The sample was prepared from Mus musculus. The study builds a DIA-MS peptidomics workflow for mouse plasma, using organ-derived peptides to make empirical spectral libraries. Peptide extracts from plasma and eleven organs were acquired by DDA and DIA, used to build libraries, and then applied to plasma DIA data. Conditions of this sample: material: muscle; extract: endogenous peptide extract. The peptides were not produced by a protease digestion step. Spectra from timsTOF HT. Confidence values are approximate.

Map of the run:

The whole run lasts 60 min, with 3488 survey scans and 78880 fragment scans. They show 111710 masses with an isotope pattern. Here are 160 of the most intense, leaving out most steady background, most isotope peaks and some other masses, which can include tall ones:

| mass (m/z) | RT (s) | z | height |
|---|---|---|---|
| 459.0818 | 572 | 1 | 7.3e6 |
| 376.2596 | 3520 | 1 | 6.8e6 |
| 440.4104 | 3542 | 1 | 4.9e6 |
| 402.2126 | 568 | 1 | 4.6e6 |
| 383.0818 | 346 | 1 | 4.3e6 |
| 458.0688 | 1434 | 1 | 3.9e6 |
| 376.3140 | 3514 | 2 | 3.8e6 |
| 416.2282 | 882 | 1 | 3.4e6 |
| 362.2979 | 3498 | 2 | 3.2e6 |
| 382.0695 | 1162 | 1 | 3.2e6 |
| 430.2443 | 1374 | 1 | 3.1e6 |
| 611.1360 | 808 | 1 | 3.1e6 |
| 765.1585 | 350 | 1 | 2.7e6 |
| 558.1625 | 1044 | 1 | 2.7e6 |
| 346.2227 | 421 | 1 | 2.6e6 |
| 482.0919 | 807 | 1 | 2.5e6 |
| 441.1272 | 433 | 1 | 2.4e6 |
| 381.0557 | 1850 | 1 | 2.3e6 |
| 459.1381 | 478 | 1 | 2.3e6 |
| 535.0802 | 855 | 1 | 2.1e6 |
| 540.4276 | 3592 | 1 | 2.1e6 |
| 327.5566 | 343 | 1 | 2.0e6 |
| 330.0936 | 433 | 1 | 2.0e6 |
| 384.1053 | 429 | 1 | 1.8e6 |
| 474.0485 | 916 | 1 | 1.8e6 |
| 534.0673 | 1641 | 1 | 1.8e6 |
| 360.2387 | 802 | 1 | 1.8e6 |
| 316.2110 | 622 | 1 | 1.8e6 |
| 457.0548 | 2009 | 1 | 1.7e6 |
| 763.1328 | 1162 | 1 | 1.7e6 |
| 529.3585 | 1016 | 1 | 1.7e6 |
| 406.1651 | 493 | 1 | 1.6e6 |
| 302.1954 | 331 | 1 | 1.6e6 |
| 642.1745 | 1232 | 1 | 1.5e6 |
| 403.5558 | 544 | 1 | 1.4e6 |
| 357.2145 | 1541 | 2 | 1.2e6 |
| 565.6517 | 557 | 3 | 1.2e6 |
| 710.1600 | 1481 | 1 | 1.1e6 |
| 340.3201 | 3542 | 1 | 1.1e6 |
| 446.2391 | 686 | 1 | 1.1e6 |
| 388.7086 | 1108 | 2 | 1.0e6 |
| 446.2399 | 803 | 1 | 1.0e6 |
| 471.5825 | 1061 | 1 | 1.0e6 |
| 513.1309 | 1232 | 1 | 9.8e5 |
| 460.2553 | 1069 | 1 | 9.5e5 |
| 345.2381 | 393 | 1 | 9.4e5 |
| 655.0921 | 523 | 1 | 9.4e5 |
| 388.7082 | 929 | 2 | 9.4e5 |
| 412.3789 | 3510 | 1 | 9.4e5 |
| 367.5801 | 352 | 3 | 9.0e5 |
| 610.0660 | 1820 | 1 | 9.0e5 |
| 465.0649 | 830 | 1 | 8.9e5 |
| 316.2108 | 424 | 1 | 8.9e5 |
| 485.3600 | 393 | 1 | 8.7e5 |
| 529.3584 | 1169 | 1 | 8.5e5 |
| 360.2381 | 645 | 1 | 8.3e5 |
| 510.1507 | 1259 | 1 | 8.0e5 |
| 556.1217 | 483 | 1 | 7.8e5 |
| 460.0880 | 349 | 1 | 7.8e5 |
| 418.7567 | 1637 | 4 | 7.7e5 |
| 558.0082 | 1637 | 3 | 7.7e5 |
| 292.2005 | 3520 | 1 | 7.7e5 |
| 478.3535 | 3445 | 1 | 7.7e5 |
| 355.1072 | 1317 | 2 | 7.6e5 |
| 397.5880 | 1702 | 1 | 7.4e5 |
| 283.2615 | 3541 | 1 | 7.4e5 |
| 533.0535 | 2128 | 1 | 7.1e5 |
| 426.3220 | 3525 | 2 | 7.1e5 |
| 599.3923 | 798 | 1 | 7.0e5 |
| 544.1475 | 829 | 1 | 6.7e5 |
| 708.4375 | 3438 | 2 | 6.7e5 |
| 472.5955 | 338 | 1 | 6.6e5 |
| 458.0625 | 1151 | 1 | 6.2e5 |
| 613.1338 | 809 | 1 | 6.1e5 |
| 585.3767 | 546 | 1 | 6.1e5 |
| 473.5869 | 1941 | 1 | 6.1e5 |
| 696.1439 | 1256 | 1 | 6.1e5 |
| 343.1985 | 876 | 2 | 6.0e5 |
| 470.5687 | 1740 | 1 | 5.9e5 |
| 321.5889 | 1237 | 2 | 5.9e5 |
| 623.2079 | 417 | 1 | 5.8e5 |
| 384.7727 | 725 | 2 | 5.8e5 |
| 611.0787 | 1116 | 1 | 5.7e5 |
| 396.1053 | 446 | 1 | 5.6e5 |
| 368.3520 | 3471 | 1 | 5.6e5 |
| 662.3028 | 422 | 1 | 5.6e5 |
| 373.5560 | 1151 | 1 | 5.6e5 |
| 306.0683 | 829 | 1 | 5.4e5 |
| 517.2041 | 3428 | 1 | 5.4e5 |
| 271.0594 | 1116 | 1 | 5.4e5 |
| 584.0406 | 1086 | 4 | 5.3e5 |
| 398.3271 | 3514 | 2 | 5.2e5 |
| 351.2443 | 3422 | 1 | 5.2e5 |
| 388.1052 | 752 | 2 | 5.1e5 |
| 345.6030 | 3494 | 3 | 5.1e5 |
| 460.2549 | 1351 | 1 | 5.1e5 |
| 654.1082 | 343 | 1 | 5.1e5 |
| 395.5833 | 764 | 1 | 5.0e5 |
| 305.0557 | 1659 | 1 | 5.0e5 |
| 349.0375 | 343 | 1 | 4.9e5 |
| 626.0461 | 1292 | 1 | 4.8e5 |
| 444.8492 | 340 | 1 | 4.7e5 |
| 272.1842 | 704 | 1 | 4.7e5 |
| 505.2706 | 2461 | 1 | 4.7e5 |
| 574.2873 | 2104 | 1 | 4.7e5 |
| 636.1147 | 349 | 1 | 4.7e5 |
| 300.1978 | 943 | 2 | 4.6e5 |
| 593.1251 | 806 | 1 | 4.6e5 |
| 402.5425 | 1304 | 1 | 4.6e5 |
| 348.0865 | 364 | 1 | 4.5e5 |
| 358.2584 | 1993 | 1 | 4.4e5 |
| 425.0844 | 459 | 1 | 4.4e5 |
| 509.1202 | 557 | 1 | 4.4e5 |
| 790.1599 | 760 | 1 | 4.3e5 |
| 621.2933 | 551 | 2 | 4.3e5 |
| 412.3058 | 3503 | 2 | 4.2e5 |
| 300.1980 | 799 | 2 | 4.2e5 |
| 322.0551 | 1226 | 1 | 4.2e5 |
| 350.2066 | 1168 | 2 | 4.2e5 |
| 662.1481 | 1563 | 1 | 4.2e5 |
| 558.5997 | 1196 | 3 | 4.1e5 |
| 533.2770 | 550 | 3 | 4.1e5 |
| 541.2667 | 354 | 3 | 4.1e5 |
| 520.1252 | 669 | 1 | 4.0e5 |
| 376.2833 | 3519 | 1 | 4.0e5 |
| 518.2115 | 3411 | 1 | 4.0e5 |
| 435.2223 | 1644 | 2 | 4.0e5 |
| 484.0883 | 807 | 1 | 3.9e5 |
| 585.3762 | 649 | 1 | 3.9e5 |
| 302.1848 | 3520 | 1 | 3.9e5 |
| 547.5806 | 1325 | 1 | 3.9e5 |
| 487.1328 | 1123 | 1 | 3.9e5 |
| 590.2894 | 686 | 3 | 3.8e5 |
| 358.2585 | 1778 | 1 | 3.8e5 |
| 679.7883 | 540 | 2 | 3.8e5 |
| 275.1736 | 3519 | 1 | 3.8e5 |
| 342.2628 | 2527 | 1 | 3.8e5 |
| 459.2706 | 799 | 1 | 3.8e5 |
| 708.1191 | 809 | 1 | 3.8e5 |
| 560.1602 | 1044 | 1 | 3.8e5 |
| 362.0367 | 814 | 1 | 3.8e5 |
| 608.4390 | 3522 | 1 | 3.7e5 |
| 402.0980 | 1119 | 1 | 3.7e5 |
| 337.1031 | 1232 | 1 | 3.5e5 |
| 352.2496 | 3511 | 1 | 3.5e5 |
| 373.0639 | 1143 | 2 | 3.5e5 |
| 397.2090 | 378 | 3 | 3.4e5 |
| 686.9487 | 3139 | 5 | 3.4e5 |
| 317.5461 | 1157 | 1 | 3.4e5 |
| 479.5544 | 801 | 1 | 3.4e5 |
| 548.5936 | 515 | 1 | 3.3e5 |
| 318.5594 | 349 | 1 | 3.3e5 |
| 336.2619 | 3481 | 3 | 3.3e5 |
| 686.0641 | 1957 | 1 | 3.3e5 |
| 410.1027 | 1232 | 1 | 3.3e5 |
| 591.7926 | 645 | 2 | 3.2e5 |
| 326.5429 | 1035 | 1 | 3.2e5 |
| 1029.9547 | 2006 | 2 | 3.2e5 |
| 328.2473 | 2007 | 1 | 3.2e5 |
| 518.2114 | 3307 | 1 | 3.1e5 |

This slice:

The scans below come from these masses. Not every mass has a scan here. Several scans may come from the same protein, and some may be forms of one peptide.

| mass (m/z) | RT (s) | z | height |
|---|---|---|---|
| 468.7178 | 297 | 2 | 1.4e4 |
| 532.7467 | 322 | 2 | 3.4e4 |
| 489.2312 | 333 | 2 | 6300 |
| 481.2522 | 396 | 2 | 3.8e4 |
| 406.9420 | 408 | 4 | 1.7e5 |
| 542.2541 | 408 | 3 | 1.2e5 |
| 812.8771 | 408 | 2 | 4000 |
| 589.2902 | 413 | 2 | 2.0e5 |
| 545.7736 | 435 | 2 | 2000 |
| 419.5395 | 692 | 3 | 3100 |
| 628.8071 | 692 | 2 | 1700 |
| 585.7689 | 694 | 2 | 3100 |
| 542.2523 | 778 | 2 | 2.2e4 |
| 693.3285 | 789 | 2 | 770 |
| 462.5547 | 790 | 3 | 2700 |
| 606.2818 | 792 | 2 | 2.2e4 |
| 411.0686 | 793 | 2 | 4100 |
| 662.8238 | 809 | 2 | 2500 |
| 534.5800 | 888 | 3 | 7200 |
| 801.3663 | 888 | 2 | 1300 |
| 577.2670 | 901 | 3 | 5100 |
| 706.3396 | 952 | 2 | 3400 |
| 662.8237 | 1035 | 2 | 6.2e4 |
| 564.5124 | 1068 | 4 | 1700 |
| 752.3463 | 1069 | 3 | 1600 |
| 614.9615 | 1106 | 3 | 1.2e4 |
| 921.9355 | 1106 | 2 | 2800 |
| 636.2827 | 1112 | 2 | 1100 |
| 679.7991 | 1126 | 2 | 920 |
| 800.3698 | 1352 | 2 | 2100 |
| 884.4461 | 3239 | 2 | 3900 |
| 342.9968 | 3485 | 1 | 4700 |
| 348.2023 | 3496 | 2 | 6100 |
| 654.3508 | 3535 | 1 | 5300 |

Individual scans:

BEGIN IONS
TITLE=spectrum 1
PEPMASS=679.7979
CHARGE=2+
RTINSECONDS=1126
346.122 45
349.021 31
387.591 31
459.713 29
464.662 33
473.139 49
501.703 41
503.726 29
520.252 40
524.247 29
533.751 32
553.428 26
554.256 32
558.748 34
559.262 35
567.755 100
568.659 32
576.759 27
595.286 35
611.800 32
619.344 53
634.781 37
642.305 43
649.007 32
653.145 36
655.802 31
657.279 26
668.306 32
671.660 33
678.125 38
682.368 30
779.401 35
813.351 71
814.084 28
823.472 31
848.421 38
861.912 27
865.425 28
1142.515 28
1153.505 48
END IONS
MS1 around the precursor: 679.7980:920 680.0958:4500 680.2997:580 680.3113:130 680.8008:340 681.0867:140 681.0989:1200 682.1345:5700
Peaks accounted for: 813.351: y(7); 1142.515: y(10); 346.122: b(3); 459.713: b(8)^2+; 576.759: b(10)^2+; 567.755: b(10)-H2O^2+; 520.252: int RESF
Proposed sequence: SEETVRESFSMG
ID confidence: good, 90%
Source protein: Seminal vesicle secretory protein 4 (Svs4, P18419)

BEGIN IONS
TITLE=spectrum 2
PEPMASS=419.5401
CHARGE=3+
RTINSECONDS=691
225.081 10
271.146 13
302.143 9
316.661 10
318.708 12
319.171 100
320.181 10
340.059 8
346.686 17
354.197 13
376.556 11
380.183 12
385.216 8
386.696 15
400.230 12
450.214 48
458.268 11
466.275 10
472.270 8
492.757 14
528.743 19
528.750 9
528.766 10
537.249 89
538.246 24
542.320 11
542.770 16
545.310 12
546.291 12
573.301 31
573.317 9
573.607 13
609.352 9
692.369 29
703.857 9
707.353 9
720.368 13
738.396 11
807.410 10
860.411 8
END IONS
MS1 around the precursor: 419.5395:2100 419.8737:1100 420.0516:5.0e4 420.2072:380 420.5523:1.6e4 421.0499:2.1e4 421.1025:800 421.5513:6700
Peaks accounted for: 319.171: y(3); 450.214: y(4); 537.249: y(5); 528.750: y(9)^2+; 573.301: b(5); 720.368: b(6); 807.410: b(7); 302.143: y(3)-NH3; 545.310: a(5)
Proposed sequence: TVRESFSMGSR
ID confidence: good, 95%
Source protein: Seminal vesicle secretory protein 4 (Svs4, P18419)

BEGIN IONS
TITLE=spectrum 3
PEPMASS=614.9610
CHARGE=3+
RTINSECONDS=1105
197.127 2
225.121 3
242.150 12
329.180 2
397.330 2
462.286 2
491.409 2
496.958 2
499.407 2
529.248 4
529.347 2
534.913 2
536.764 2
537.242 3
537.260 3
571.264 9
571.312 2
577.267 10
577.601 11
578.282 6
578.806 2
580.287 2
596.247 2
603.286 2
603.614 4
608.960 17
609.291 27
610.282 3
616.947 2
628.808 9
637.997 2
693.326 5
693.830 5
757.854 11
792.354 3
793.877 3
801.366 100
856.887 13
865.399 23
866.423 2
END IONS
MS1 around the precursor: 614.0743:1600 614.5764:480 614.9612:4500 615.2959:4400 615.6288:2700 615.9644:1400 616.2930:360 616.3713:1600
Peaks accounted for: 537.242: y(5); 578.282: y(10)^2+; 628.808: y(11)^2+; 693.326: y(12)^2+; 757.854: y(13)^2+; 801.366: y(14)^2+; 865.399: y(15)^2+; 577.267: y(15)^3+; 242.150: b(2); 329.180: b(3); 536.764: b(9)^2+; 580.287: b(10)^2+; 792.354: y(14)-H2O^2+; 856.887: y(15)-NH3^2+; 225.121: b(2)-NH3; 608.960: precursor-H2O^3+; 609.291: precursor-NH3^3+; 577.601: y(15)^3+ M+1; 693.830: y(12)^2+ M+1
Proposed sequence: LQSEETVRESFSMGSR
ID confidence: firm, 99%
Source protein: Seminal vesicle secretory protein 4 (Svs4, P18419)

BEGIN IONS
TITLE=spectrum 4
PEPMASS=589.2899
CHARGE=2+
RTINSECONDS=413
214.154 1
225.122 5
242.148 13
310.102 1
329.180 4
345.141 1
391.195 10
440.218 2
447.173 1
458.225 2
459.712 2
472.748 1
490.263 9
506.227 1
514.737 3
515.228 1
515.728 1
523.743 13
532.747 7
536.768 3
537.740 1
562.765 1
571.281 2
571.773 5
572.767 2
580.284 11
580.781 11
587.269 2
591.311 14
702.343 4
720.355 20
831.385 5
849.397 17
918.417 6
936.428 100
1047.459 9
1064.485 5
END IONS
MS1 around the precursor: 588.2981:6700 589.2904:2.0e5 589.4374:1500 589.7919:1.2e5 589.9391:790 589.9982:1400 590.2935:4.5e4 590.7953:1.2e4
Compared with scan 3, this peptide measures about 665.30 Da lighter. Shared peaks include that scan's b(2), b(3) and b(9)^2+. Moved by the same mass, divided by the ion's charge: that scan's y(15)^2+ to 532.747 (y(9)^2+ here).
Peaks accounted for: 391.195: y(3); 490.263: y(4); 591.311: y(5); 720.355: y(6); 849.397: y(7); 936.428: y(8); 1064.485: y(9); 532.747: y(9)^2+; 242.148: b(2); 329.180: b(3); 458.225: b(4); 587.269: b(5); 536.768: b(9)^2+; 702.343: y(6)-H2O; 831.385: y(7)-H2O; 918.417: y(8)-H2O; 459.712: y(8)-H2O^2+; 1047.459: y(9)-NH3; 523.743: y(9)-H2O^2+; 225.122: b(2)-NH3; 440.218: b(4)-H2O; 214.154: a(2); 580.284: precursor-H2O^2+; 580.781: precursor-NH3^2+; 345.141: int QSE; 447.173: int SEET
Proposed sequence: LQSEETVRES
ID confidence: firm, 99%
Source protein: Seminal vesicle secretory protein 4 (Svs4, P18419)

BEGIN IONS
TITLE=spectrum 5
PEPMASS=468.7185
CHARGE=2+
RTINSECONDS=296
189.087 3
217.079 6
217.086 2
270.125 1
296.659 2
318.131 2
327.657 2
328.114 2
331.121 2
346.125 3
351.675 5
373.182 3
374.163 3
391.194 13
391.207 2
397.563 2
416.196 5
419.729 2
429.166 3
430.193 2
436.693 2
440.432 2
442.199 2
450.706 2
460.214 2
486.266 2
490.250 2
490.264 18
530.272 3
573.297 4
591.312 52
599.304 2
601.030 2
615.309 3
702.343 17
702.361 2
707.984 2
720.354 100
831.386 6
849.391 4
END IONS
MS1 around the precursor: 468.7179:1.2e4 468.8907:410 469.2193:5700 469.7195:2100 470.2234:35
Against scan 4, this peptide measures about 241.14 Da lighter. The peaks in common include that scan's y(3), y(4), y(5), y(6) and y(7). Moved by the same mass, divided by the ion's charge: that scan's b(5) to 346.125 (b(3) here), b(9)^2+ to 416.196 (b(7)^2+ here).
Peaks accounted for: 391.194: y(3); 490.264: y(4); 591.312: y(5); 720.354: y(6); 849.391: y(7); 346.125: b(3); 702.343: b(6); 351.675: b(6)^2+; 831.386: b(7); 416.196: b(7)^2+; 373.182: y(3)-H2O; 573.297: y(5)-H2O; 328.114: b(3)-H2O; 429.166: b(4)-H2O; 189.087: a(2); 318.131: a(3); 486.266: int ETVR
Proposed sequence: SEETVRES
ID confidence: firm, 99%
Source protein: Seminal vesicle secretory protein 4 (Svs4, P18419)

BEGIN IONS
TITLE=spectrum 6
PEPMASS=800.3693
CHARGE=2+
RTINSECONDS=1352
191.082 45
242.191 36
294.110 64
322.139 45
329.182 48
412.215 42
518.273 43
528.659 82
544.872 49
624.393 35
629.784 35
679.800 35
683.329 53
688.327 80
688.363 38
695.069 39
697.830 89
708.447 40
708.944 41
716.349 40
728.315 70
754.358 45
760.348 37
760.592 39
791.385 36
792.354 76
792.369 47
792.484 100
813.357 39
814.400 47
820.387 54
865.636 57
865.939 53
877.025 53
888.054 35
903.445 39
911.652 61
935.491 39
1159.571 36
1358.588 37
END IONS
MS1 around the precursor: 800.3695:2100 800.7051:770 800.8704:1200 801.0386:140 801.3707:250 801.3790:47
Compared with scan 3, this peptide measures about 243.14 Da lighter. Shared peaks include that scan's b(3). Shifted by that mass, divided by the ion's charge: that scan's y(5) to 294.110 (y(3) here), y(14)^2+ to 679.800 (y(12)^2+ here).
Peaks accounted for: 294.110: y(3); 813.357: y(7); 1358.588: y(12); 679.800: y(12)^2+; 329.182: b(3); 1159.571: b(10)
Proposed sequence: LQSEETVRESFSMG
ID confidence: good, 90%
Source protein: Seminal vesicle secretory protein 4 (Svs4, P18419)

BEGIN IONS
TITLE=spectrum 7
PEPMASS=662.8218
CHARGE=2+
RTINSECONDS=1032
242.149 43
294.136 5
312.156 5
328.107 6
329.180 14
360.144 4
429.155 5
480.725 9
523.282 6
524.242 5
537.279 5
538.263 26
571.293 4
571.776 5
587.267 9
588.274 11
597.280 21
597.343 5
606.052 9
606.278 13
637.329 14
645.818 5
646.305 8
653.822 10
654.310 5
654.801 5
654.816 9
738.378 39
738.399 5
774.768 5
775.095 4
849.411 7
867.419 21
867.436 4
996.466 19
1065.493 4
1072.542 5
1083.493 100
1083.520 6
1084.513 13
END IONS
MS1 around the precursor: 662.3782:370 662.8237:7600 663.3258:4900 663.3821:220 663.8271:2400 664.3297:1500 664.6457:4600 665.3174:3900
Against scan 4, this peptide measures about 147.06 Da heavier. Shared peaks include scan 4's b(2), b(3) and b(5). Shifted by that mass: that scan's y(3) to 538.263 (y(4) here), y(4) to 637.329 (y(5) here), y(5) to 738.378 (y(6) here), y(6) to 867.419 (y(7) here), y(7) to 996.466 (y(8) here).
Peaks accounted for: 538.263: y(4); 637.329: y(5); 738.378: y(6); 867.419: y(7); 996.466: y(8); 1083.493: y(9); 606.278: y(10)^2+; 242.149: b(2); 329.180: b(3); 587.267: b(5); 849.411: y(7)-H2O; 1065.493: y(9)-H2O; 597.280: y(10)-H2O^2+; 312.156: b(3)-NH3; 571.776: b(10)-NH3^2+; 653.822: precursor-H2O^2+; 654.310: precursor-NH3^2+
Proposed sequence: LQSEETVRESF
ID confidence: firm, 99%
Source protein: Seminal vesicle secretory protein 4 (Svs4, P18419)

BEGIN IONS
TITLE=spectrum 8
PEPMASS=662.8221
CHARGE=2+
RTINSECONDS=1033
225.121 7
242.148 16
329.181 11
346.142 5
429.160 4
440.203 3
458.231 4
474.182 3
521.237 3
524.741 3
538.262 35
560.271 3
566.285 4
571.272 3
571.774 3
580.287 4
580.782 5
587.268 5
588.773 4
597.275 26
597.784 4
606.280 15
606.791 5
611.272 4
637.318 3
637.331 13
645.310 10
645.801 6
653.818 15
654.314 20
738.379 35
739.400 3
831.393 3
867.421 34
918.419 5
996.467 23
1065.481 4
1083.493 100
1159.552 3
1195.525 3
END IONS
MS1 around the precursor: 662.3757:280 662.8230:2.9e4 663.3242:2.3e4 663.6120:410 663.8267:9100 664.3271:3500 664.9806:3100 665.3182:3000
Same precursor as scan 7 and at about the same time. Recurring here: that scan's b(5), y(4), y(5), y(6), y(7), y(8), y(9) and y(10)^2+.
Peaks accounted for: 538.262: y(4); 637.331: y(5); 738.379: y(6); 867.421: y(7); 996.467: y(8); 1083.493: y(9); 606.280: y(10)^2+; 242.148: b(2); 329.181: b(3); 458.231: b(4); 587.268: b(5); 1159.552: b(10); 580.287: b(10)^2+; 521.237: y(4)-NH3; 1065.481: y(9)-H2O; 597.275: y(10)-H2O^2+; 225.121: b(2)-NH3; 571.272: b(10)-H2O^2+; 571.774: b(10)-NH3^2+; 653.818: precursor-H2O^2+; 654.314: precursor-NH3^2+; 474.182: int QSEE
Proposed sequence: LQSEETVRESF
ID confidence: firm, 99%
Source protein: Seminal vesicle secretory protein 4 (Svs4, P18419)

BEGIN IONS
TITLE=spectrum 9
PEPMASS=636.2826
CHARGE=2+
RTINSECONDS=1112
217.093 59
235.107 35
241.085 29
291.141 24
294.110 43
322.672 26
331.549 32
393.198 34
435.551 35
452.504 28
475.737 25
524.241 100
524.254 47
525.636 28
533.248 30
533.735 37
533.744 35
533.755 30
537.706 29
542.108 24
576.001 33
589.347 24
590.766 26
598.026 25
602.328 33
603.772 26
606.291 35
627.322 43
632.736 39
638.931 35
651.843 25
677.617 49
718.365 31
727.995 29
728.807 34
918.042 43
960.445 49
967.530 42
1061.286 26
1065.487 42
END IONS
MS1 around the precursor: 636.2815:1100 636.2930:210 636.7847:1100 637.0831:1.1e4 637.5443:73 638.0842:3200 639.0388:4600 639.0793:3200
Peaks accounted for: 294.110: y(3); 1065.487: b(9); 533.248: b(9)^2+; 241.085: b(2)-H2O; 960.445: b(8)-H2O; 524.241: b(9)-H2O^2+
Proposed sequence: EETVRESFSMG
ID confidence: tentative, 60%
Source protein: Seminal vesicle secretory protein 4 (Svs4, P18419), if the peptide is right

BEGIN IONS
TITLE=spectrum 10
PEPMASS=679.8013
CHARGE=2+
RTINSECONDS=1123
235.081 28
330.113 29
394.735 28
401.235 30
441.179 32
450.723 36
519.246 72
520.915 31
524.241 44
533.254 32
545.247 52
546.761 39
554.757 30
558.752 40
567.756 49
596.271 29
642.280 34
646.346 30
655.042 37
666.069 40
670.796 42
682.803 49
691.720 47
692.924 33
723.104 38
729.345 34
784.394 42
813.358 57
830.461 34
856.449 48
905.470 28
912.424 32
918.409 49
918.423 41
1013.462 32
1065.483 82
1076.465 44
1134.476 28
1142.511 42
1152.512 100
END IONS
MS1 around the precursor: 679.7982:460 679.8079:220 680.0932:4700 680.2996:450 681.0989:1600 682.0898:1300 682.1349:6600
Relative to scan 5, this peptide measures about 422.17 Da heavier. Shifted by that mass: that scan's y(3) to 813.358 (y(7) here), y(4) to 912.424 (y(8) here), y(5) to 1013.462 (y(9) here), y(6) to 1142.511 (y(10) here).
Peaks accounted for: 441.179: y(4); 813.358: y(7); 912.424: y(8); 1013.462: y(9); 1142.511: y(10); 918.423: b(8); 1065.483: b(9); 533.254: b(9)^2+; 1152.512: b(10); 642.280: b(11)^2+; 524.241: b(9)-H2O^2+; 567.756: b(10)-H2O^2+; 670.796: precursor-H2O^2+
Proposed sequence: SEETVRESFSMG
ID confidence: firm, 99%
Source protein: Seminal vesicle secretory protein 4 (Svs4, P18419)

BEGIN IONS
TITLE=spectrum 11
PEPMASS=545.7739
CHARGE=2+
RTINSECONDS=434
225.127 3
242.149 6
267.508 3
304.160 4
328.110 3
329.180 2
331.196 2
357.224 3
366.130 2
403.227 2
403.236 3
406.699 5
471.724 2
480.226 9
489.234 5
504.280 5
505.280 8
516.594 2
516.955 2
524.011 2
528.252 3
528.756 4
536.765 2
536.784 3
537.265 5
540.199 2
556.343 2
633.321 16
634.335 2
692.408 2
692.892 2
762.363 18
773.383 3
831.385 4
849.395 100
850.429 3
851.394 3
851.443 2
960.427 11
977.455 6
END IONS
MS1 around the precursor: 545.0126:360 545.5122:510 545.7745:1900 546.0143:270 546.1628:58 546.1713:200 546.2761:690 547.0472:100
Against scan 4, the neutral mass is about 87.03 Da lighter. The peaks in common include scan 4's b(2) and b(3). Moved by the same mass: that scan's y(3) to 304.160 (y(2) here), y(4) to 403.227 (y(3) here), y(5) to 504.280 (y(4) here), y(6) to 633.321 (y(5) here), y(7) to 762.363 (y(6) here).
Peaks accounted for: 304.160: y(2); 403.227: y(3); 504.280: y(4); 633.321: y(5); 762.363: y(6); 849.395: y(7); 977.455: y(8); 489.234: y(8)^2+; 242.149: b(2); 329.180: b(3); 831.385: y(7)-H2O; 960.427: y(8)-NH3; 480.226: y(8)-H2O^2+; 225.127: b(2)-NH3; 536.765: precursor-H2O^2+; 537.265: precursor-NH3^2+; 357.224: int TVR
Proposed sequence: LQSEETVRE
ID confidence: firm, 99%
Source protein: Seminal vesicle secretory protein 4 (Svs4, P18419)

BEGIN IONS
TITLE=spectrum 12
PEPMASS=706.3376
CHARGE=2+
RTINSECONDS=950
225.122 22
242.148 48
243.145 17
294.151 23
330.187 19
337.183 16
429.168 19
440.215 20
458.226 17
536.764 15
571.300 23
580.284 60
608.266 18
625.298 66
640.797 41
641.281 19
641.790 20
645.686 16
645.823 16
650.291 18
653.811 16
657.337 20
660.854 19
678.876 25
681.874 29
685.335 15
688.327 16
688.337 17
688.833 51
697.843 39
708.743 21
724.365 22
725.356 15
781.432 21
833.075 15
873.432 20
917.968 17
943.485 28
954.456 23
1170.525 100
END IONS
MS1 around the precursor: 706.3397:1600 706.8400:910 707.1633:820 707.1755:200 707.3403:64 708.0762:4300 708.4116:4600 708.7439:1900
Relative to scan 8, this peptide measures about 87.03 Da heavier. Shared peaks include scan 8's b(2), b(4) and b(10)^2+. Shifted by that mass: scan 8's y(4) to 625.298 (y(5) here), y(5) to 724.365 (y(6) here), y(7) to 954.456 (y(8) here), y(9) to 1170.525 (y(10) here).
Peaks accounted for: 625.298: y(5); 724.365: y(6); 954.456: y(8); 1170.525: y(10); 242.148: b(2); 458.226: b(4); 688.327: b(6); 943.485: b(8); 536.764: b(9)^2+; 580.284: b(10)^2+; 653.811: b(11)^2+; 608.266: y(5)-NH3; 640.797: y(11)-H2O^2+; 641.281: y(11)-NH3^2+; 225.122: b(2)-NH3; 440.215: b(4)-H2O
Proposed sequence: LQSEETVRESFS
ID confidence: firm, 99%
Source protein: Seminal vesicle secretory protein 4 (Svs4, P18419)

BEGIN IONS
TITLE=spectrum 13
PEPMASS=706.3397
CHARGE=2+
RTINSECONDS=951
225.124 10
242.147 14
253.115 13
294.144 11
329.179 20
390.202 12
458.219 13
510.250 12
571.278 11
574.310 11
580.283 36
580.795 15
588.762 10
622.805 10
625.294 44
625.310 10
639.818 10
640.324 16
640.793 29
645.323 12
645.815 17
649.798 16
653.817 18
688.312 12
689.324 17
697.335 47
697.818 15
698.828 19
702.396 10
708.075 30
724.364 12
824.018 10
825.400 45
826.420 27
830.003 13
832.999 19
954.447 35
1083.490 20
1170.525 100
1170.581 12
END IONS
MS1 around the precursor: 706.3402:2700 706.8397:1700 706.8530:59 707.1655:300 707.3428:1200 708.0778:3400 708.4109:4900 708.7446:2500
The same precursor as scan 12 and at about the same time. Recurring here: that scan's b(4), b(6), b(10)^2+, b(11)^2+, y(5), y(6), y(8) and y(10).
Peaks accounted for: 253.115: y(2); 625.294: y(5); 724.364: y(6); 825.400: y(7); 954.447: y(8); 1083.490: y(9); 1170.525: y(10); 649.798: y(11)^2+; 242.147: b(2); 329.179: b(3); 458.219: b(4); 688.312: b(6); 580.283: b(10)^2+; 653.817: b(11)^2+; 640.793: y(11)-H2O^2+; 225.124: b(2)-NH3; 571.278: b(10)-H2O^2+; 697.335: precursor-H2O^2+; 697.818: precursor-NH3^2+
Proposed sequence: LQSEETVRESFS
ID confidence: firm, 99%
Source protein: Seminal vesicle secretory protein 4 (Svs4, P18419)

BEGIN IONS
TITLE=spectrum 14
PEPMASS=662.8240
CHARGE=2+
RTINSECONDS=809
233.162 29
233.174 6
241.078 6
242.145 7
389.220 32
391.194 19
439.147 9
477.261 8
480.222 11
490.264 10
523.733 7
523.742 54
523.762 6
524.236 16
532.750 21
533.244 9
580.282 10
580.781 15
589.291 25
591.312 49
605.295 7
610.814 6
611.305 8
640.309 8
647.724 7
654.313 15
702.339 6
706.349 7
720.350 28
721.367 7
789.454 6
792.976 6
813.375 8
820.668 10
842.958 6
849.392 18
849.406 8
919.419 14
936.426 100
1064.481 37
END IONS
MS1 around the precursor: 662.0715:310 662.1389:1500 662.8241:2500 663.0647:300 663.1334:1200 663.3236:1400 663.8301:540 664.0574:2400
Against scan 4, this peptide measures about 147.07 Da heavier. Recurring here: scan 4's y(3), y(4), y(5), y(6), y(7), y(8), y(9) and y(9)^2+. Shifted by that mass: that scan's b(2) to 389.220 (b(3) here), b(4) to 605.295 (b(5) here).
Peaks accounted for: 391.194: y(3); 490.264: y(4); 591.312: y(5); 720.350: y(6); 849.392: y(7); 936.426: y(8); 1064.481: y(9); 532.750: y(9)^2+; 589.291: y(10)^2+; 389.220: b(3); 605.295: b(5); 702.339: y(6)-H2O; 523.742: y(9)-H2O^2+; 524.236: y(9)-NH3^2+; 580.282: y(10)-H2O^2+; 580.781: y(10)-NH3^2+; 233.162: a(2); 654.313: precursor-NH3^2+
Proposed sequence: FLQSEETVRES
ID confidence: firm, 99%
Source protein: Seminal vesicle secretory protein 4 (Svs4, P18419)

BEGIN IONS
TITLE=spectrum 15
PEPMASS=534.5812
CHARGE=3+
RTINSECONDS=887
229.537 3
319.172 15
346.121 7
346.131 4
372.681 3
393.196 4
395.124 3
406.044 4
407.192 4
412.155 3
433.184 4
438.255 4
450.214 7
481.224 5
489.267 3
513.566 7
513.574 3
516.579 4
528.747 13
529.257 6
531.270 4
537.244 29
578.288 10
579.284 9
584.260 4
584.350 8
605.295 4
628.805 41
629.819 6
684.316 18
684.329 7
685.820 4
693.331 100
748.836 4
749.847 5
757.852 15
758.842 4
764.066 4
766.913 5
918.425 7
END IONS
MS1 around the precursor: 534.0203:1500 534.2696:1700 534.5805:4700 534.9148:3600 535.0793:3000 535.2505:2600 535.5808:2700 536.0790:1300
Against scan 3, the neutral mass is about 241.14 Da lighter. Recurring here: that scan's y(5), y(10)^2+, y(11)^2+, y(12)^2+ and y(13)^2+.
Peaks accounted for: 319.172: y(3); 450.214: y(4); 537.244: y(5); 684.316: y(6); 528.747: y(9)^2+; 578.288: y(10)^2+; 628.805: y(11)^2+; 693.331: y(12)^2+; 757.852: y(13)^2+; 346.121: b(3); 918.425: b(8); 433.184: y(4)-NH3; 748.836: y(13)-H2O^2+; 684.329: b(6)-H2O; 407.192: b(7)-H2O^2+
Proposed sequence: SEETVRESFSMGSR
ID confidence: firm, 99%
Source protein: Seminal vesicle secretory protein 4 (Svs4, P18419)

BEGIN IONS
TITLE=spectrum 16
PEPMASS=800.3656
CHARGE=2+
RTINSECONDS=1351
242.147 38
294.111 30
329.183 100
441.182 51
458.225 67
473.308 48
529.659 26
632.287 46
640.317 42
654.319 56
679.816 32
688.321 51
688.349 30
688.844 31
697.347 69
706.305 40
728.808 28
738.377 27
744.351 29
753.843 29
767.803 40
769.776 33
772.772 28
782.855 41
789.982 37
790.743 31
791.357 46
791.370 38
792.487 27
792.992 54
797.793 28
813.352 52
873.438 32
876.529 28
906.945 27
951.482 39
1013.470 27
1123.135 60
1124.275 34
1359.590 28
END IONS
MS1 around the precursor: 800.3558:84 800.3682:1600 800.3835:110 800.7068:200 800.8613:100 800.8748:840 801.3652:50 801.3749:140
The same precursor as scan 6 and at about the same time. The peaks in common include that scan's b(3), y(3) and y(7).
Peaks accounted for: 294.111: y(3); 441.182: y(4); 813.352: y(7); 1013.470: y(9); 242.147: b(2); 329.183: b(3); 458.225: b(4); 688.321: b(6); 697.347: b(12)^2+; 753.843: b(13)-H2O^2+; 791.370: precursor-H2O^2+
Proposed sequence: LQSEETVRESFSMG
ID confidence: firm, 99%
Source protein: Seminal vesicle secretory protein 4 (Svs4, P18419)

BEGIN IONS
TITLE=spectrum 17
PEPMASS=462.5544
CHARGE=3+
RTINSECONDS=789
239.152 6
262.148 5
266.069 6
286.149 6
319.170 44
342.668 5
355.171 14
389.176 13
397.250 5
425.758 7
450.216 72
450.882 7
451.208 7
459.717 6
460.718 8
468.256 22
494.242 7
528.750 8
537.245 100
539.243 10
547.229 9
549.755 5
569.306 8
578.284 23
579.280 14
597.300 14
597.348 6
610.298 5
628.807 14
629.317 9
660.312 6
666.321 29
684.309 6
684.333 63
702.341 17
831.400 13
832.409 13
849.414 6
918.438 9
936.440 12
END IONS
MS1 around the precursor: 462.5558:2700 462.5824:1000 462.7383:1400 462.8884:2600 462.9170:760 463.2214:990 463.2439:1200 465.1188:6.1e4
Relative to scan 2, this peptide measures about 129.04 Da heavier. Shared peaks include scan 2's y(3), y(4), y(5) and y(9)^2+. Moved by the same mass: that scan's b(5) to 702.341 (b(6) here), b(6) to 849.414 (b(7) here), b(7) to 936.440 (b(8) here).
Peaks accounted for: 262.148: y(2); 319.170: y(3); 450.216: y(4); 537.245: y(5); 684.309: y(6); 528.750: y(9)^2+; 578.284: y(10)^2+; 628.807: y(11)^2+; 702.341: b(6); 849.414: b(7); 936.440: b(8); 468.256: b(4)-H2O; 597.300: b(5)-H2O; 684.333: b(6)-H2O; 342.668: b(6)-H2O^2+; 831.400: b(7)-H2O; 918.438: b(8)-H2O; 459.717: b(8)-H2O^2+; 286.149: int RE; 832.409: b(7)-H2O M+1
Proposed sequence: ETVRESFSMGSR
ID confidence: firm, 99%
Source protein: Seminal vesicle secretory protein 4 (Svs4, P18419)

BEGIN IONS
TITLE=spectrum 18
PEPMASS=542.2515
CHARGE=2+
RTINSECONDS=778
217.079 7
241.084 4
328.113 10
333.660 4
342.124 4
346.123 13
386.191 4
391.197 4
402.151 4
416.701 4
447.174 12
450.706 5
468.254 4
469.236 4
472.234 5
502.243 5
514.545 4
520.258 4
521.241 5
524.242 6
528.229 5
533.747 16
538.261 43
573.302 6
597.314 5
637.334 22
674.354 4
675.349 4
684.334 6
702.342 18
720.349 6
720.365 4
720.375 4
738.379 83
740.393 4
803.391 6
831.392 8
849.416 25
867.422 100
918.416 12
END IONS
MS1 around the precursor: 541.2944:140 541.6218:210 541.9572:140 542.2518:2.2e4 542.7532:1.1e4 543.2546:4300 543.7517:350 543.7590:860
Relative to scan 5, the neutral mass is about 147.07 Da heavier. Shared peaks include scan 5's b(3), b(6) and b(7). Moved by the same mass: scan 5's y(3) to 538.261 (y(4) here), y(4) to 637.334 (y(5) here), y(5) to 738.379 (y(6) here), y(6) to 867.422 (y(7) here).
Peaks accounted for: 538.261: y(4); 637.334: y(5); 738.379: y(6); 867.422: y(7); 217.079: b(2); 346.123: b(3); 447.174: b(4); 702.342: b(6); 831.392: b(7); 918.416: b(8); 520.258: y(4)-H2O; 521.241: y(4)-NH3; 720.365: y(6)-H2O; 849.416: y(7)-H2O; 328.113: b(3)-H2O; 528.229: b(5)-H2O; 684.334: b(6)-H2O; 450.706: b(8)-H2O^2+; 803.391: a(7); 533.747: precursor-NH3^2+
Proposed sequence: SEETVRESF
ID confidence: firm, 99%
Source protein: Seminal vesicle secretory protein 4 (Svs4, P18419)

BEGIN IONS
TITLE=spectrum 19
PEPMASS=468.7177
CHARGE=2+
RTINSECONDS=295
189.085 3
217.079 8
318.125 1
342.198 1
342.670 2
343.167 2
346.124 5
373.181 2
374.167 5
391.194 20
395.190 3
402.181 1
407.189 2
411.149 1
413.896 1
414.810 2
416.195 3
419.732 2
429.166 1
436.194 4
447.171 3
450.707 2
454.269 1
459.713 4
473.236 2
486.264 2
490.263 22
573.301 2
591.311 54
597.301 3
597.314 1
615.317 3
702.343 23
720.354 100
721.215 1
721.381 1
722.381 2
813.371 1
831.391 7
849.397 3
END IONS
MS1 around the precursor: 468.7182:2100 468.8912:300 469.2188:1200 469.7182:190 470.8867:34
Same precursor as scan 5 and at about the same time. Shared peaks include that scan's b(6), b(7), b(7)^2+, y(3), y(4), y(5), y(6) and y(7).
Peaks accounted for: 391.194: y(3); 490.263: y(4); 591.311: y(5); 720.354: y(6); 849.397: y(7); 217.079: b(2); 346.124: b(3); 447.171: b(4); 702.343: b(6); 831.391: b(7); 416.195: b(7)^2+; 373.181: y(3)-H2O; 374.167: y(3)-NH3; 473.236: y(4)-NH3; 573.301: y(5)-H2O; 429.166: b(4)-H2O; 342.670: b(6)-H2O^2+; 813.371: b(7)-H2O; 407.189: b(7)-H2O^2+; 189.085: a(2); 459.713: precursor-H2O^2+; 486.264: int ETVR
Proposed sequence: SEETVRES
ID confidence: firm, 99%
Source protein: Seminal vesicle secretory protein 4 (Svs4, P18419)

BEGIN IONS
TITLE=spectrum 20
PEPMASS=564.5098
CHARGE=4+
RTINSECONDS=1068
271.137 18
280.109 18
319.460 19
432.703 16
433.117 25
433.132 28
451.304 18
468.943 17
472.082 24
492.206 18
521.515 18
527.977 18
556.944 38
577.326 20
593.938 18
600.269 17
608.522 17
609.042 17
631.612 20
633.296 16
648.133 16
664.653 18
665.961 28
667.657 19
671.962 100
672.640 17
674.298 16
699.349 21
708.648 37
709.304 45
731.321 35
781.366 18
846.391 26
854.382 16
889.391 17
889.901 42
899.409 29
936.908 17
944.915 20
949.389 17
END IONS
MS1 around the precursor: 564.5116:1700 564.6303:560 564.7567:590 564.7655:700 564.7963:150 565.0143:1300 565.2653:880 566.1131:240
Peaks accounted for: 674.298: y(6); 731.321: y(7); 949.389: y(9); 899.409: y(16)^2+; 671.962: y(18)^3+
Proposed sequence: LQSEETVRESFSMGSRGHMS
ID confidence: good, 90%
Source protein: Seminal vesicle secretory protein 4 (Svs4, P18419)

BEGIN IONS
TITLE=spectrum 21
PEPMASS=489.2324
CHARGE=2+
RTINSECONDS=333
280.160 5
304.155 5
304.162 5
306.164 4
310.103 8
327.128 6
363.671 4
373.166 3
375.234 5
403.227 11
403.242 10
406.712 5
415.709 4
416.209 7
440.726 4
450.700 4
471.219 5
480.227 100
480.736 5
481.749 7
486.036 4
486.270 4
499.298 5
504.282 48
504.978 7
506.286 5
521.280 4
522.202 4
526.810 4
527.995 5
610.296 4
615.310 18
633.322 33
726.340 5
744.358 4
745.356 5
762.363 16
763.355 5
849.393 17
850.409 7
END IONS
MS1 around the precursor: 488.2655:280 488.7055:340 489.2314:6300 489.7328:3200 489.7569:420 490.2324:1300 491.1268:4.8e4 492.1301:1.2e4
Relative to scan 11, the neutral mass is about 113.08 Da lighter. Recurring here: that scan's y(2), y(3), y(4), y(5), y(6) and y(7).
Peaks accounted for: 304.162: y(2); 403.227: y(3); 504.282: y(4); 633.322: y(5); 762.363: y(6); 849.393: y(7); 415.709: b(7)^2+; 486.270: y(4)-H2O; 615.310: y(5)-H2O; 744.358: y(6)-H2O; 373.166: y(6)-NH3^2+; 327.128: b(3)-H2O; 480.227: precursor-H2O^2+
Proposed sequence: QSEETVRE
ID confidence: firm, 99%
Source protein: Seminal vesicle secretory protein 4 (Svs4, P18419)

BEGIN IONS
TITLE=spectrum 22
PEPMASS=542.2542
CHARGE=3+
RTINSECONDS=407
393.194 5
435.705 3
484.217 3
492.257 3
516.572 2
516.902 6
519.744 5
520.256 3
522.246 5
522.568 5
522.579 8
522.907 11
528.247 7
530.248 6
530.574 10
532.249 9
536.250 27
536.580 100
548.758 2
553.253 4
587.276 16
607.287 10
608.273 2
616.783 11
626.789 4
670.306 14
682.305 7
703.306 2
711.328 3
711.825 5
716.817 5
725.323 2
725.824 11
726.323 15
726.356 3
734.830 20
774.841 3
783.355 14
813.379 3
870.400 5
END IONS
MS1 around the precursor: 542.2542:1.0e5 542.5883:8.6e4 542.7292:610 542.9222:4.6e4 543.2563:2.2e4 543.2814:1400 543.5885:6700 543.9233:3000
Peaks accounted for: 393.194: y(3); 530.248: y(4); 587.276: y(5); 553.253: y(10)^2+; 626.789: y(11)^2+; 670.306: y(12)^2+; 734.830: y(13)^2+; 520.256: b(4); 607.287: b(5); 519.744: b(9)^2+; 616.783: b(11)^2+; 682.305: b(12)^2+; 725.824: b(13)^2+; 726.356: y(6)-NH3; 813.379: y(7)-NH3; 870.400: y(8)-NH3; 435.705: y(8)-NH3^2+; 726.323: y(13)-NH3^2+; 608.273: b(11)-NH3^2+; 716.817: b(13)-H2O^2+; 492.257: a(4); 536.250: precursor-H2O^3+; 536.580: precursor-NH3^3+
Proposed sequence: RESFSMGSRGHMSR
ID confidence: firm, 99%
Source protein: Seminal vesicle secretory protein 4 (Svs4, P18419)

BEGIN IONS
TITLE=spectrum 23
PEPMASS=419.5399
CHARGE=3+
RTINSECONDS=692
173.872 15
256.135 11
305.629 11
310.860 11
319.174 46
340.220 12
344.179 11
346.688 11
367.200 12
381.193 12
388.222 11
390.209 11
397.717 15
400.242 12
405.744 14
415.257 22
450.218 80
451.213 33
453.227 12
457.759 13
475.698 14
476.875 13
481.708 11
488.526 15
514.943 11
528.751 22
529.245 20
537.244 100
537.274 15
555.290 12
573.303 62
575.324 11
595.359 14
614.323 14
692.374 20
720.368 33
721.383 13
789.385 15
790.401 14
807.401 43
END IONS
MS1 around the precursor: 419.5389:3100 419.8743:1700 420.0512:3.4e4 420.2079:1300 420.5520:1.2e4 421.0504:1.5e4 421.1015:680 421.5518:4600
Same precursor as scan 2 and at about the same time. Shared peaks include scan 2's b(5), b(6), b(7), y(3), y(4), y(5) and y(9)^2+.
Peaks accounted for: 319.174: y(3); 450.218: y(4); 537.244: y(5); 528.751: y(9)^2+; 573.303: b(5); 720.368: b(6); 807.401: b(7); 555.290: b(5)-H2O; 789.385: b(7)-H2O; 692.374: a(6)
Proposed sequence: TVRESFSMGSR
ID confidence: good, 95%
Source protein: Seminal vesicle secretory protein 4 (Svs4, P18419)

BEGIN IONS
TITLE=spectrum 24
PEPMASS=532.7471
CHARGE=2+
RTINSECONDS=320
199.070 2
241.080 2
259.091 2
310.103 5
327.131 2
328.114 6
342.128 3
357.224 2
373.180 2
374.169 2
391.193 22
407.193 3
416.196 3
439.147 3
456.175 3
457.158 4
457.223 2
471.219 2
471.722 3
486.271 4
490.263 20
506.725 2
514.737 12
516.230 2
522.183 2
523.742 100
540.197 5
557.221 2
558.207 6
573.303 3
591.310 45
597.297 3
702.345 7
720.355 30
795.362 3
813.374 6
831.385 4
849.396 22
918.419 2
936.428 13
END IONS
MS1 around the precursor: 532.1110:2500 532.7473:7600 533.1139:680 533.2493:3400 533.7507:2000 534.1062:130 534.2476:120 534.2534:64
Relative to scan 21, this peptide measures about 87.03 Da heavier. Shifted by that mass: that scan's y(2) to 391.193 (y(3) here), y(3) to 490.263 (y(4) here), y(4) to 591.310 (y(5) here), y(5) to 720.355 (y(6) here), y(6) to 849.396 (y(7) here).
Peaks accounted for: 391.193: y(3); 490.263: y(4); 591.310: y(5); 720.355: y(6); 849.396: y(7); 936.428: y(8); 373.180: y(3)-H2O; 374.169: y(3)-NH3; 573.303: y(5)-H2O; 702.345: y(6)-H2O; 831.385: y(7)-H2O; 416.196: y(7)-H2O^2+; 918.419: y(8)-H2O; 199.070: b(2)-NH3; 327.131: b(3)-H2O; 328.114: b(3)-NH3; 456.175: b(4)-H2O; 457.158: b(4)-NH3; 557.221: b(5)-H2O; 558.207: b(5)-NH3; 813.374: b(7)-NH3; 407.193: b(7)-NH3^2+; 471.219: b(8)-H2O^2+; 523.742: precursor-H2O^2+; 241.080: int EE-H2O; 259.091: int EE; 357.224: int TVR; 486.271: int ETVR; 471.722: b(8)-H2O^2+ M+1
Proposed sequence: QSEETVRES
ID confidence: firm, 99%
Source protein: Seminal vesicle secretory protein 4 (Svs4, P18419)

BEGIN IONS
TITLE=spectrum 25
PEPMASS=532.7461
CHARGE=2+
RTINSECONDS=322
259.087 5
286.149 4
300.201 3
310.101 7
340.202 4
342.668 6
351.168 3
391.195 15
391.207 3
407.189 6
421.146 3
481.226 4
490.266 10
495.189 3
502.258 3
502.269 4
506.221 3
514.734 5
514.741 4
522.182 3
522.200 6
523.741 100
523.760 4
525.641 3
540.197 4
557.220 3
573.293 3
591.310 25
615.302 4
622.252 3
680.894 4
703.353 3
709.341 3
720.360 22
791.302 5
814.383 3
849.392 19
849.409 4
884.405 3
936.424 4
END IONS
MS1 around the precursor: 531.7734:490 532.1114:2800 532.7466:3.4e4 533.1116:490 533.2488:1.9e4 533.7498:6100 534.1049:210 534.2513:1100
Same precursor as scan 24 and at about the same time. Recurring here: that scan's y(3), y(4), y(5), y(6), y(7) and y(8).
Peaks accounted for: 391.195: y(3); 490.266: y(4); 591.310: y(5); 720.360: y(6); 849.392: y(7); 936.424: y(8); 573.293: y(5)-H2O; 557.220: b(5)-H2O; 407.189: b(7)-NH3^2+; 523.741: precursor-H2O^2+; 286.149: int RE
Proposed sequence: QSEETVRES
ID confidence: firm, 99%
Source protein: Seminal vesicle secretory protein 4 (Svs4, P18419)

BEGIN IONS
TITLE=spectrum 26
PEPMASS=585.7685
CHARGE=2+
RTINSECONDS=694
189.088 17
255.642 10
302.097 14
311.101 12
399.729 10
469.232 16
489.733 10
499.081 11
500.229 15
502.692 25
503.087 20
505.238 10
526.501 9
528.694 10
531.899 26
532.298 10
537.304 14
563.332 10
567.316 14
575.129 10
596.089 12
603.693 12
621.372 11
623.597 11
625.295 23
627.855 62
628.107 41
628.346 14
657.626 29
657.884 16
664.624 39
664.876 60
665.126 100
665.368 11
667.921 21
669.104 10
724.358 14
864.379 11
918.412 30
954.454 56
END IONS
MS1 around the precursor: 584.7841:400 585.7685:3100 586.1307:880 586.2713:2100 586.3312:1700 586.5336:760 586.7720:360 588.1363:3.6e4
Against scan 18, the neutral mass is about 87.03 Da heavier. Recurring here: scan 18's b(8). Shifted by that mass: that scan's y(4) to 625.295 (y(5) here), y(5) to 724.358 (y(6) here), y(7) to 954.454 (y(8) here).
Peaks accounted for: 625.295: y(5); 724.358: y(6); 954.454: y(8); 918.412: b(8); 189.088: a(2)
Proposed sequence: SEETVRESFS
ID confidence: good, 90%
Source protein: Seminal vesicle secretory protein 4 (Svs4, P18419)

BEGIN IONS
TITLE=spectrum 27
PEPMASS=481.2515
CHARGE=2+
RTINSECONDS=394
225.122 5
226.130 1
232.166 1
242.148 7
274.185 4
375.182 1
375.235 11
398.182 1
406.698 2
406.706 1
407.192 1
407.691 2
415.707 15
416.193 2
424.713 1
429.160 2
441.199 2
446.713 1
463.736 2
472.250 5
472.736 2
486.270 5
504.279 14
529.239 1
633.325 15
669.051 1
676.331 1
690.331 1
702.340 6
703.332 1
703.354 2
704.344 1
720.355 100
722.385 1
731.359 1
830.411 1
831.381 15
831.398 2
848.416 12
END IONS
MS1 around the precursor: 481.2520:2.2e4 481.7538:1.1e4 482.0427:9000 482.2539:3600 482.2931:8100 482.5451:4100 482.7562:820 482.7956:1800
Against scan 11, this peptide measures about 129.04 Da lighter. Shared peaks include scan 11's b(2). Shifted by that mass: scan 11's y(3) to 274.185 (y(2) here), y(4) to 375.235 (y(3) here), y(5) to 504.279 (y(4) here), y(6) to 633.325 (y(5) here), y(7) to 720.355 (y(6) here).
Peaks accounted for: 274.185: y(2); 375.235: y(3); 504.279: y(4); 633.325: y(5); 720.355: y(6); 848.416: y(7); 424.713: y(7)^2+; 242.148: b(2); 486.270: y(4)-H2O; 702.340: y(6)-H2O; 703.332: y(6)-NH3; 830.411: y(7)-H2O; 831.381: y(7)-NH3; 415.707: y(7)-H2O^2+; 416.193: y(7)-NH3^2+; 225.122: b(2)-NH3; 441.199: b(4)-NH3; 472.250: precursor-H2O^2+; 472.736: precursor-NH3^2+
Proposed sequence: LQSEETVR
ID confidence: firm, 99%
Source protein: Seminal vesicle secretory protein 4 (Svs4, P18419)

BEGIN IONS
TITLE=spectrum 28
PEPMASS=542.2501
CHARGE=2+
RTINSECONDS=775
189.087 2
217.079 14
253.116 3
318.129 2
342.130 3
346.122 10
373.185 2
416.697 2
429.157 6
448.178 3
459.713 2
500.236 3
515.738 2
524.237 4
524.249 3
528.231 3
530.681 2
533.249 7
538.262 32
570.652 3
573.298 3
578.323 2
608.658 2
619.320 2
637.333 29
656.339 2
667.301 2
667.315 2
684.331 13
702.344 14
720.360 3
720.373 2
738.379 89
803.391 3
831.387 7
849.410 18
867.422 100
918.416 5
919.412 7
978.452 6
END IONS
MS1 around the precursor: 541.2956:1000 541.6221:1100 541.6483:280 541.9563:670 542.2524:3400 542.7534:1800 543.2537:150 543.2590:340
Same precursor as scan 18 and at about the same time. Shared peaks include that scan's b(3), b(6), b(7), b(8), y(4), y(5), y(6) and y(7).
Peaks accounted for: 253.116: y(2); 538.262: y(4); 637.333: y(5); 738.379: y(6); 867.422: y(7); 217.079: b(2); 346.122: b(3); 702.344: b(6); 831.387: b(7); 918.416: b(8); 459.713: b(8)^2+; 619.320: y(5)-H2O; 720.373: y(6)-H2O; 849.410: y(7)-H2O; 978.452: y(8)-H2O; 429.157: b(4)-H2O; 528.231: b(5)-H2O; 684.331: b(6)-H2O; 189.087: a(2); 318.129: a(3); 803.391: a(7); 533.249: precursor-H2O^2+; 373.185: int RES
Proposed sequence: SEETVRESF
ID confidence: firm, 99%
Source protein: Seminal vesicle secretory protein 4 (Svs4, P18419)

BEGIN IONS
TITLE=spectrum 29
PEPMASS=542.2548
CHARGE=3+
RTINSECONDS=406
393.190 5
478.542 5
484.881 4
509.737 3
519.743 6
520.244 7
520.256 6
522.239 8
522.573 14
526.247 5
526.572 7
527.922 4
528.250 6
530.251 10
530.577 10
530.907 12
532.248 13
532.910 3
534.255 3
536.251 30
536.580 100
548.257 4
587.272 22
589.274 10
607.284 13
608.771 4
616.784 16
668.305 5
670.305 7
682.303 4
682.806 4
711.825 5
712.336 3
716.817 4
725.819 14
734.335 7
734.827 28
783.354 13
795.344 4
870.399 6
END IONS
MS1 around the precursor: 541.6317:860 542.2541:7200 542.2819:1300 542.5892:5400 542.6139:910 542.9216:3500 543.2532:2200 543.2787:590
The same precursor as scan 22 and at about the same time. Shared peaks include that scan's b(11)^2+, b(12)^2+, b(13)^2+, y(3), y(4), y(5), y(12)^2+ and y(13)^2+.
Peaks accounted for: 393.190: y(3); 530.251: y(4); 587.272: y(5); 509.737: y(9)^2+; 670.305: y(12)^2+; 734.827: y(13)^2+; 520.256: b(4); 607.284: b(5); 795.344: b(7); 519.743: b(9)^2+; 548.257: b(10)^2+; 616.784: b(11)^2+; 682.303: b(12)^2+; 725.819: b(13)^2+; 870.399: y(8)-NH3; 589.274: b(5)-H2O; 716.817: b(13)-H2O^2+; 536.251: precursor-H2O^3+; 536.580: precursor-NH3^3+; 520.244: b(9)^2+ M+1; 682.806: b(12)^2+ M+1
Proposed sequence: RESFSMGSRGHMSR
ID confidence: firm, 99%
Source protein: Seminal vesicle secretory protein 4 (Svs4, P18419)

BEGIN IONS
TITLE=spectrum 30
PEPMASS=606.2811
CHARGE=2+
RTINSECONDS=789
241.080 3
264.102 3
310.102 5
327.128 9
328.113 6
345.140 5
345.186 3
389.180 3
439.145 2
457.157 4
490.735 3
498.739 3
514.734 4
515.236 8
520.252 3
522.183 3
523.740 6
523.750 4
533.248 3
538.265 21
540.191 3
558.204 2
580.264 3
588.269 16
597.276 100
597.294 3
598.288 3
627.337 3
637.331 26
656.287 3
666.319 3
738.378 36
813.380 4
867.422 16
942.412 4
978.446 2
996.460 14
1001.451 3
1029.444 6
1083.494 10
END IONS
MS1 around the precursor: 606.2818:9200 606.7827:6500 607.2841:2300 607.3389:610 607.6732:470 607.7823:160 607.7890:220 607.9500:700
Against scan 7, the neutral mass is about 113.08 Da lighter. Recurring here: scan 7's y(4), y(5), y(6), y(7), y(8) and y(9).
Peaks accounted for: 538.265: y(4); 637.331: y(5); 738.378: y(6); 867.422: y(7); 996.460: y(8); 498.739: y(8)^2+; 1083.494: y(9); 345.140: b(3); 523.740: b(9)^2+; 520.252: y(4)-H2O; 978.446: y(8)-H2O; 533.248: y(9)-H2O^2+; 327.128: b(3)-H2O; 328.113: b(3)-NH3; 457.157: b(4)-NH3; 558.204: b(5)-NH3; 656.287: b(6)-H2O; 813.380: b(7)-NH3; 942.412: b(8)-NH3; 1029.444: b(9)-NH3; 514.734: b(9)-H2O^2+; 597.276: precursor-H2O^2+
Proposed sequence: QSEETVRESF
ID confidence: firm, 99%
Source protein: Seminal vesicle secretory protein 4 (Svs4, P18419)

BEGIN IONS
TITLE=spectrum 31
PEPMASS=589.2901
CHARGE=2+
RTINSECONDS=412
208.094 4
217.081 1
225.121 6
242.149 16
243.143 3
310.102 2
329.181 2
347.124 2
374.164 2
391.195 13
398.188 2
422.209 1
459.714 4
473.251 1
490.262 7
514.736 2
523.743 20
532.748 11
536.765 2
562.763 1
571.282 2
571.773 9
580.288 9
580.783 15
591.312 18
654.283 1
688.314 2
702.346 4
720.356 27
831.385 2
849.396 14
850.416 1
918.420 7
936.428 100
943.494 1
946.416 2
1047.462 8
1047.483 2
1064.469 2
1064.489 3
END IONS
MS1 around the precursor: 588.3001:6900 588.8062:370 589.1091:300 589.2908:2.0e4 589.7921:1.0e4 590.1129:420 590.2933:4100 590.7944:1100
Same precursor as scan 4 and at about the same time. Shared peaks include that scan's y(3), y(4), y(5), y(6), y(7), y(8), y(9) and y(9)^2+.
Peaks accounted for: 391.195: y(3); 490.262: y(4); 591.312: y(5); 720.356: y(6); 849.396: y(7); 936.428: y(8); 1064.489: y(9); 532.748: y(9)^2+; 242.149: b(2); 329.181: b(3); 688.314: b(6); 943.494: b(8); 536.765: b(9)^2+; 217.081: y(2)-H2O; 374.164: y(3)-NH3; 702.346: y(6)-H2O; 831.385: y(7)-H2O; 918.420: y(8)-H2O; 459.714: y(8)-H2O^2+; 1047.462: y(9)-NH3; 523.743: y(9)-H2O^2+; 225.121: b(2)-NH3; 580.288: precursor-H2O^2+; 580.783: precursor-NH3^2+
Proposed sequence: LQSEETVRES
ID confidence: firm, 99%
Source protein: Seminal vesicle secretory protein 4 (Svs4, P18419)

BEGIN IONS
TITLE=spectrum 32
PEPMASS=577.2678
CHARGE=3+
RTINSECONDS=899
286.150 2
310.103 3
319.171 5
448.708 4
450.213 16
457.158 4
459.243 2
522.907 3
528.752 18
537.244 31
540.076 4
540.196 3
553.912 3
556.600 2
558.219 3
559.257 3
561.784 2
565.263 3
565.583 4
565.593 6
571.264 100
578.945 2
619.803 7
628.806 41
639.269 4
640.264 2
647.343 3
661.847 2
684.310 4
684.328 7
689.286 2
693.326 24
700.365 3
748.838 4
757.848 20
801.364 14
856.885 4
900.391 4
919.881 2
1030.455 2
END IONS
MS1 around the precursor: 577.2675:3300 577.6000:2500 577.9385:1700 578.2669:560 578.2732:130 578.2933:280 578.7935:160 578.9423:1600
Relative to scan 3, the neutral mass is about 113.08 Da lighter. Recurring here: scan 3's y(5), y(11)^2+, y(12)^2+, y(13)^2+ and y(14)^2+.
Peaks accounted for: 319.171: y(3); 450.213: y(4); 537.244: y(5); 684.310: y(6); 900.391: y(8); 528.752: y(9)^2+; 628.806: y(11)^2+; 693.326: y(12)^2+; 757.848: y(13)^2+; 801.364: y(14)^2+; 619.803: y(11)-H2O^2+; 684.328: y(12)-H2O^2+; 748.838: y(13)-H2O^2+; 457.158: b(4)-NH3; 571.264: precursor-H2O^3+; 286.150: int RE
Proposed sequence: QSEETVRESFSMGSR
ID confidence: firm, 99%
Source protein: Seminal vesicle secretory protein 4 (Svs4, P18419)

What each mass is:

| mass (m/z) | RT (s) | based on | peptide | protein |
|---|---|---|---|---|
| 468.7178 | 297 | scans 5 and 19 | SEETVRES | Svs4 |
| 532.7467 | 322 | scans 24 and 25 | QSEETVRES | Svs4 |
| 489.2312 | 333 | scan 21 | QSEETVRE | Svs4 |
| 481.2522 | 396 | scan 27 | LQSEETVR | Svs4 |
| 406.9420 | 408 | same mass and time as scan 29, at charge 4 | RESFSMGSRGHMSR | Svs4 |
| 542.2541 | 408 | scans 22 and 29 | RESFSMGSRGHMSR | Svs4 |
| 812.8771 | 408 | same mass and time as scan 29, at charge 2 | RESFSMGSRGHMSR | Svs4 |
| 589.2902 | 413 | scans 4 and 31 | LQSEETVRES | Svs4 |
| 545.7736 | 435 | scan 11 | LQSEETVRE | Svs4 |
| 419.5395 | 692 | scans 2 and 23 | TVRESFSMGSR | Svs4 |
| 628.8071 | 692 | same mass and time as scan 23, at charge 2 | TVRESFSMGSR | Svs4 |
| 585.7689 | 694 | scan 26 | SEETVRESFS | Svs4 |
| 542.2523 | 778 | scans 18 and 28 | SEETVRESF | Svs4 |
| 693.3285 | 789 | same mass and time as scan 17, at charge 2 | ETVRESFSMGSR | Svs4 |
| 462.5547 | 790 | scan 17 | ETVRESFSMGSR | Svs4 |
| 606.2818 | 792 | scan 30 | QSEETVRESF | Svs4 |
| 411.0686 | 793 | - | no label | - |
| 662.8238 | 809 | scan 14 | FLQSEETVRES | Svs4 |
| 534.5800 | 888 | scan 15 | SEETVRESFSMGSR | Svs4 |
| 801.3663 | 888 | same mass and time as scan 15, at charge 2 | SEETVRESFSMGSR | Svs4 |
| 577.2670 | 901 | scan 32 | QSEETVRESFSMGSR | Svs4 |
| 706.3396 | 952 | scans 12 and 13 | LQSEETVRESFS | Svs4 |
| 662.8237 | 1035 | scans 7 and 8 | LQSEETVRESF | Svs4 |
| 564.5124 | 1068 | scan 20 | LQSEETVRESFSMGSRGHMS | Svs4 |
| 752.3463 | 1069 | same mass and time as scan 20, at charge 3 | LQSEETVRESFSMGSRGHMS | Svs4 |
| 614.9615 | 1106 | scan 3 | LQSEETVRESFSMGSR | Svs4 |
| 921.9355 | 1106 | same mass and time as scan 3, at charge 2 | LQSEETVRESFSMGSR | Svs4 |
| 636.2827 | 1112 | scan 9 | EETVRESFSMG (uncertain) | Svs4, if the peptide is right |
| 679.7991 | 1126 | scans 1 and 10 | SEETVRESFSMG | Svs4 |
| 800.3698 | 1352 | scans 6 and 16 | LQSEETVRESFSMG | Svs4 |
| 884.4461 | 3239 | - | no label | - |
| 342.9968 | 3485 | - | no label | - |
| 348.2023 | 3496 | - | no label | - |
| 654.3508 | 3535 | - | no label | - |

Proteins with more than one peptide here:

- Scans 1, 2, 3, 4, 5, 6, 7, 8, 10, 11, 12, 13, 14, 15, 16, 17, 18, 19, 20, 21, 22, 23, 24, 25, 26, 27, 28, 29, 30, 31 and 32: 21 peptides of Seminal vesicle secretory protein 4 (Svs4, P18419). These scans cover residues 28-49 of its 113 residues. Scan 9 may belong here too.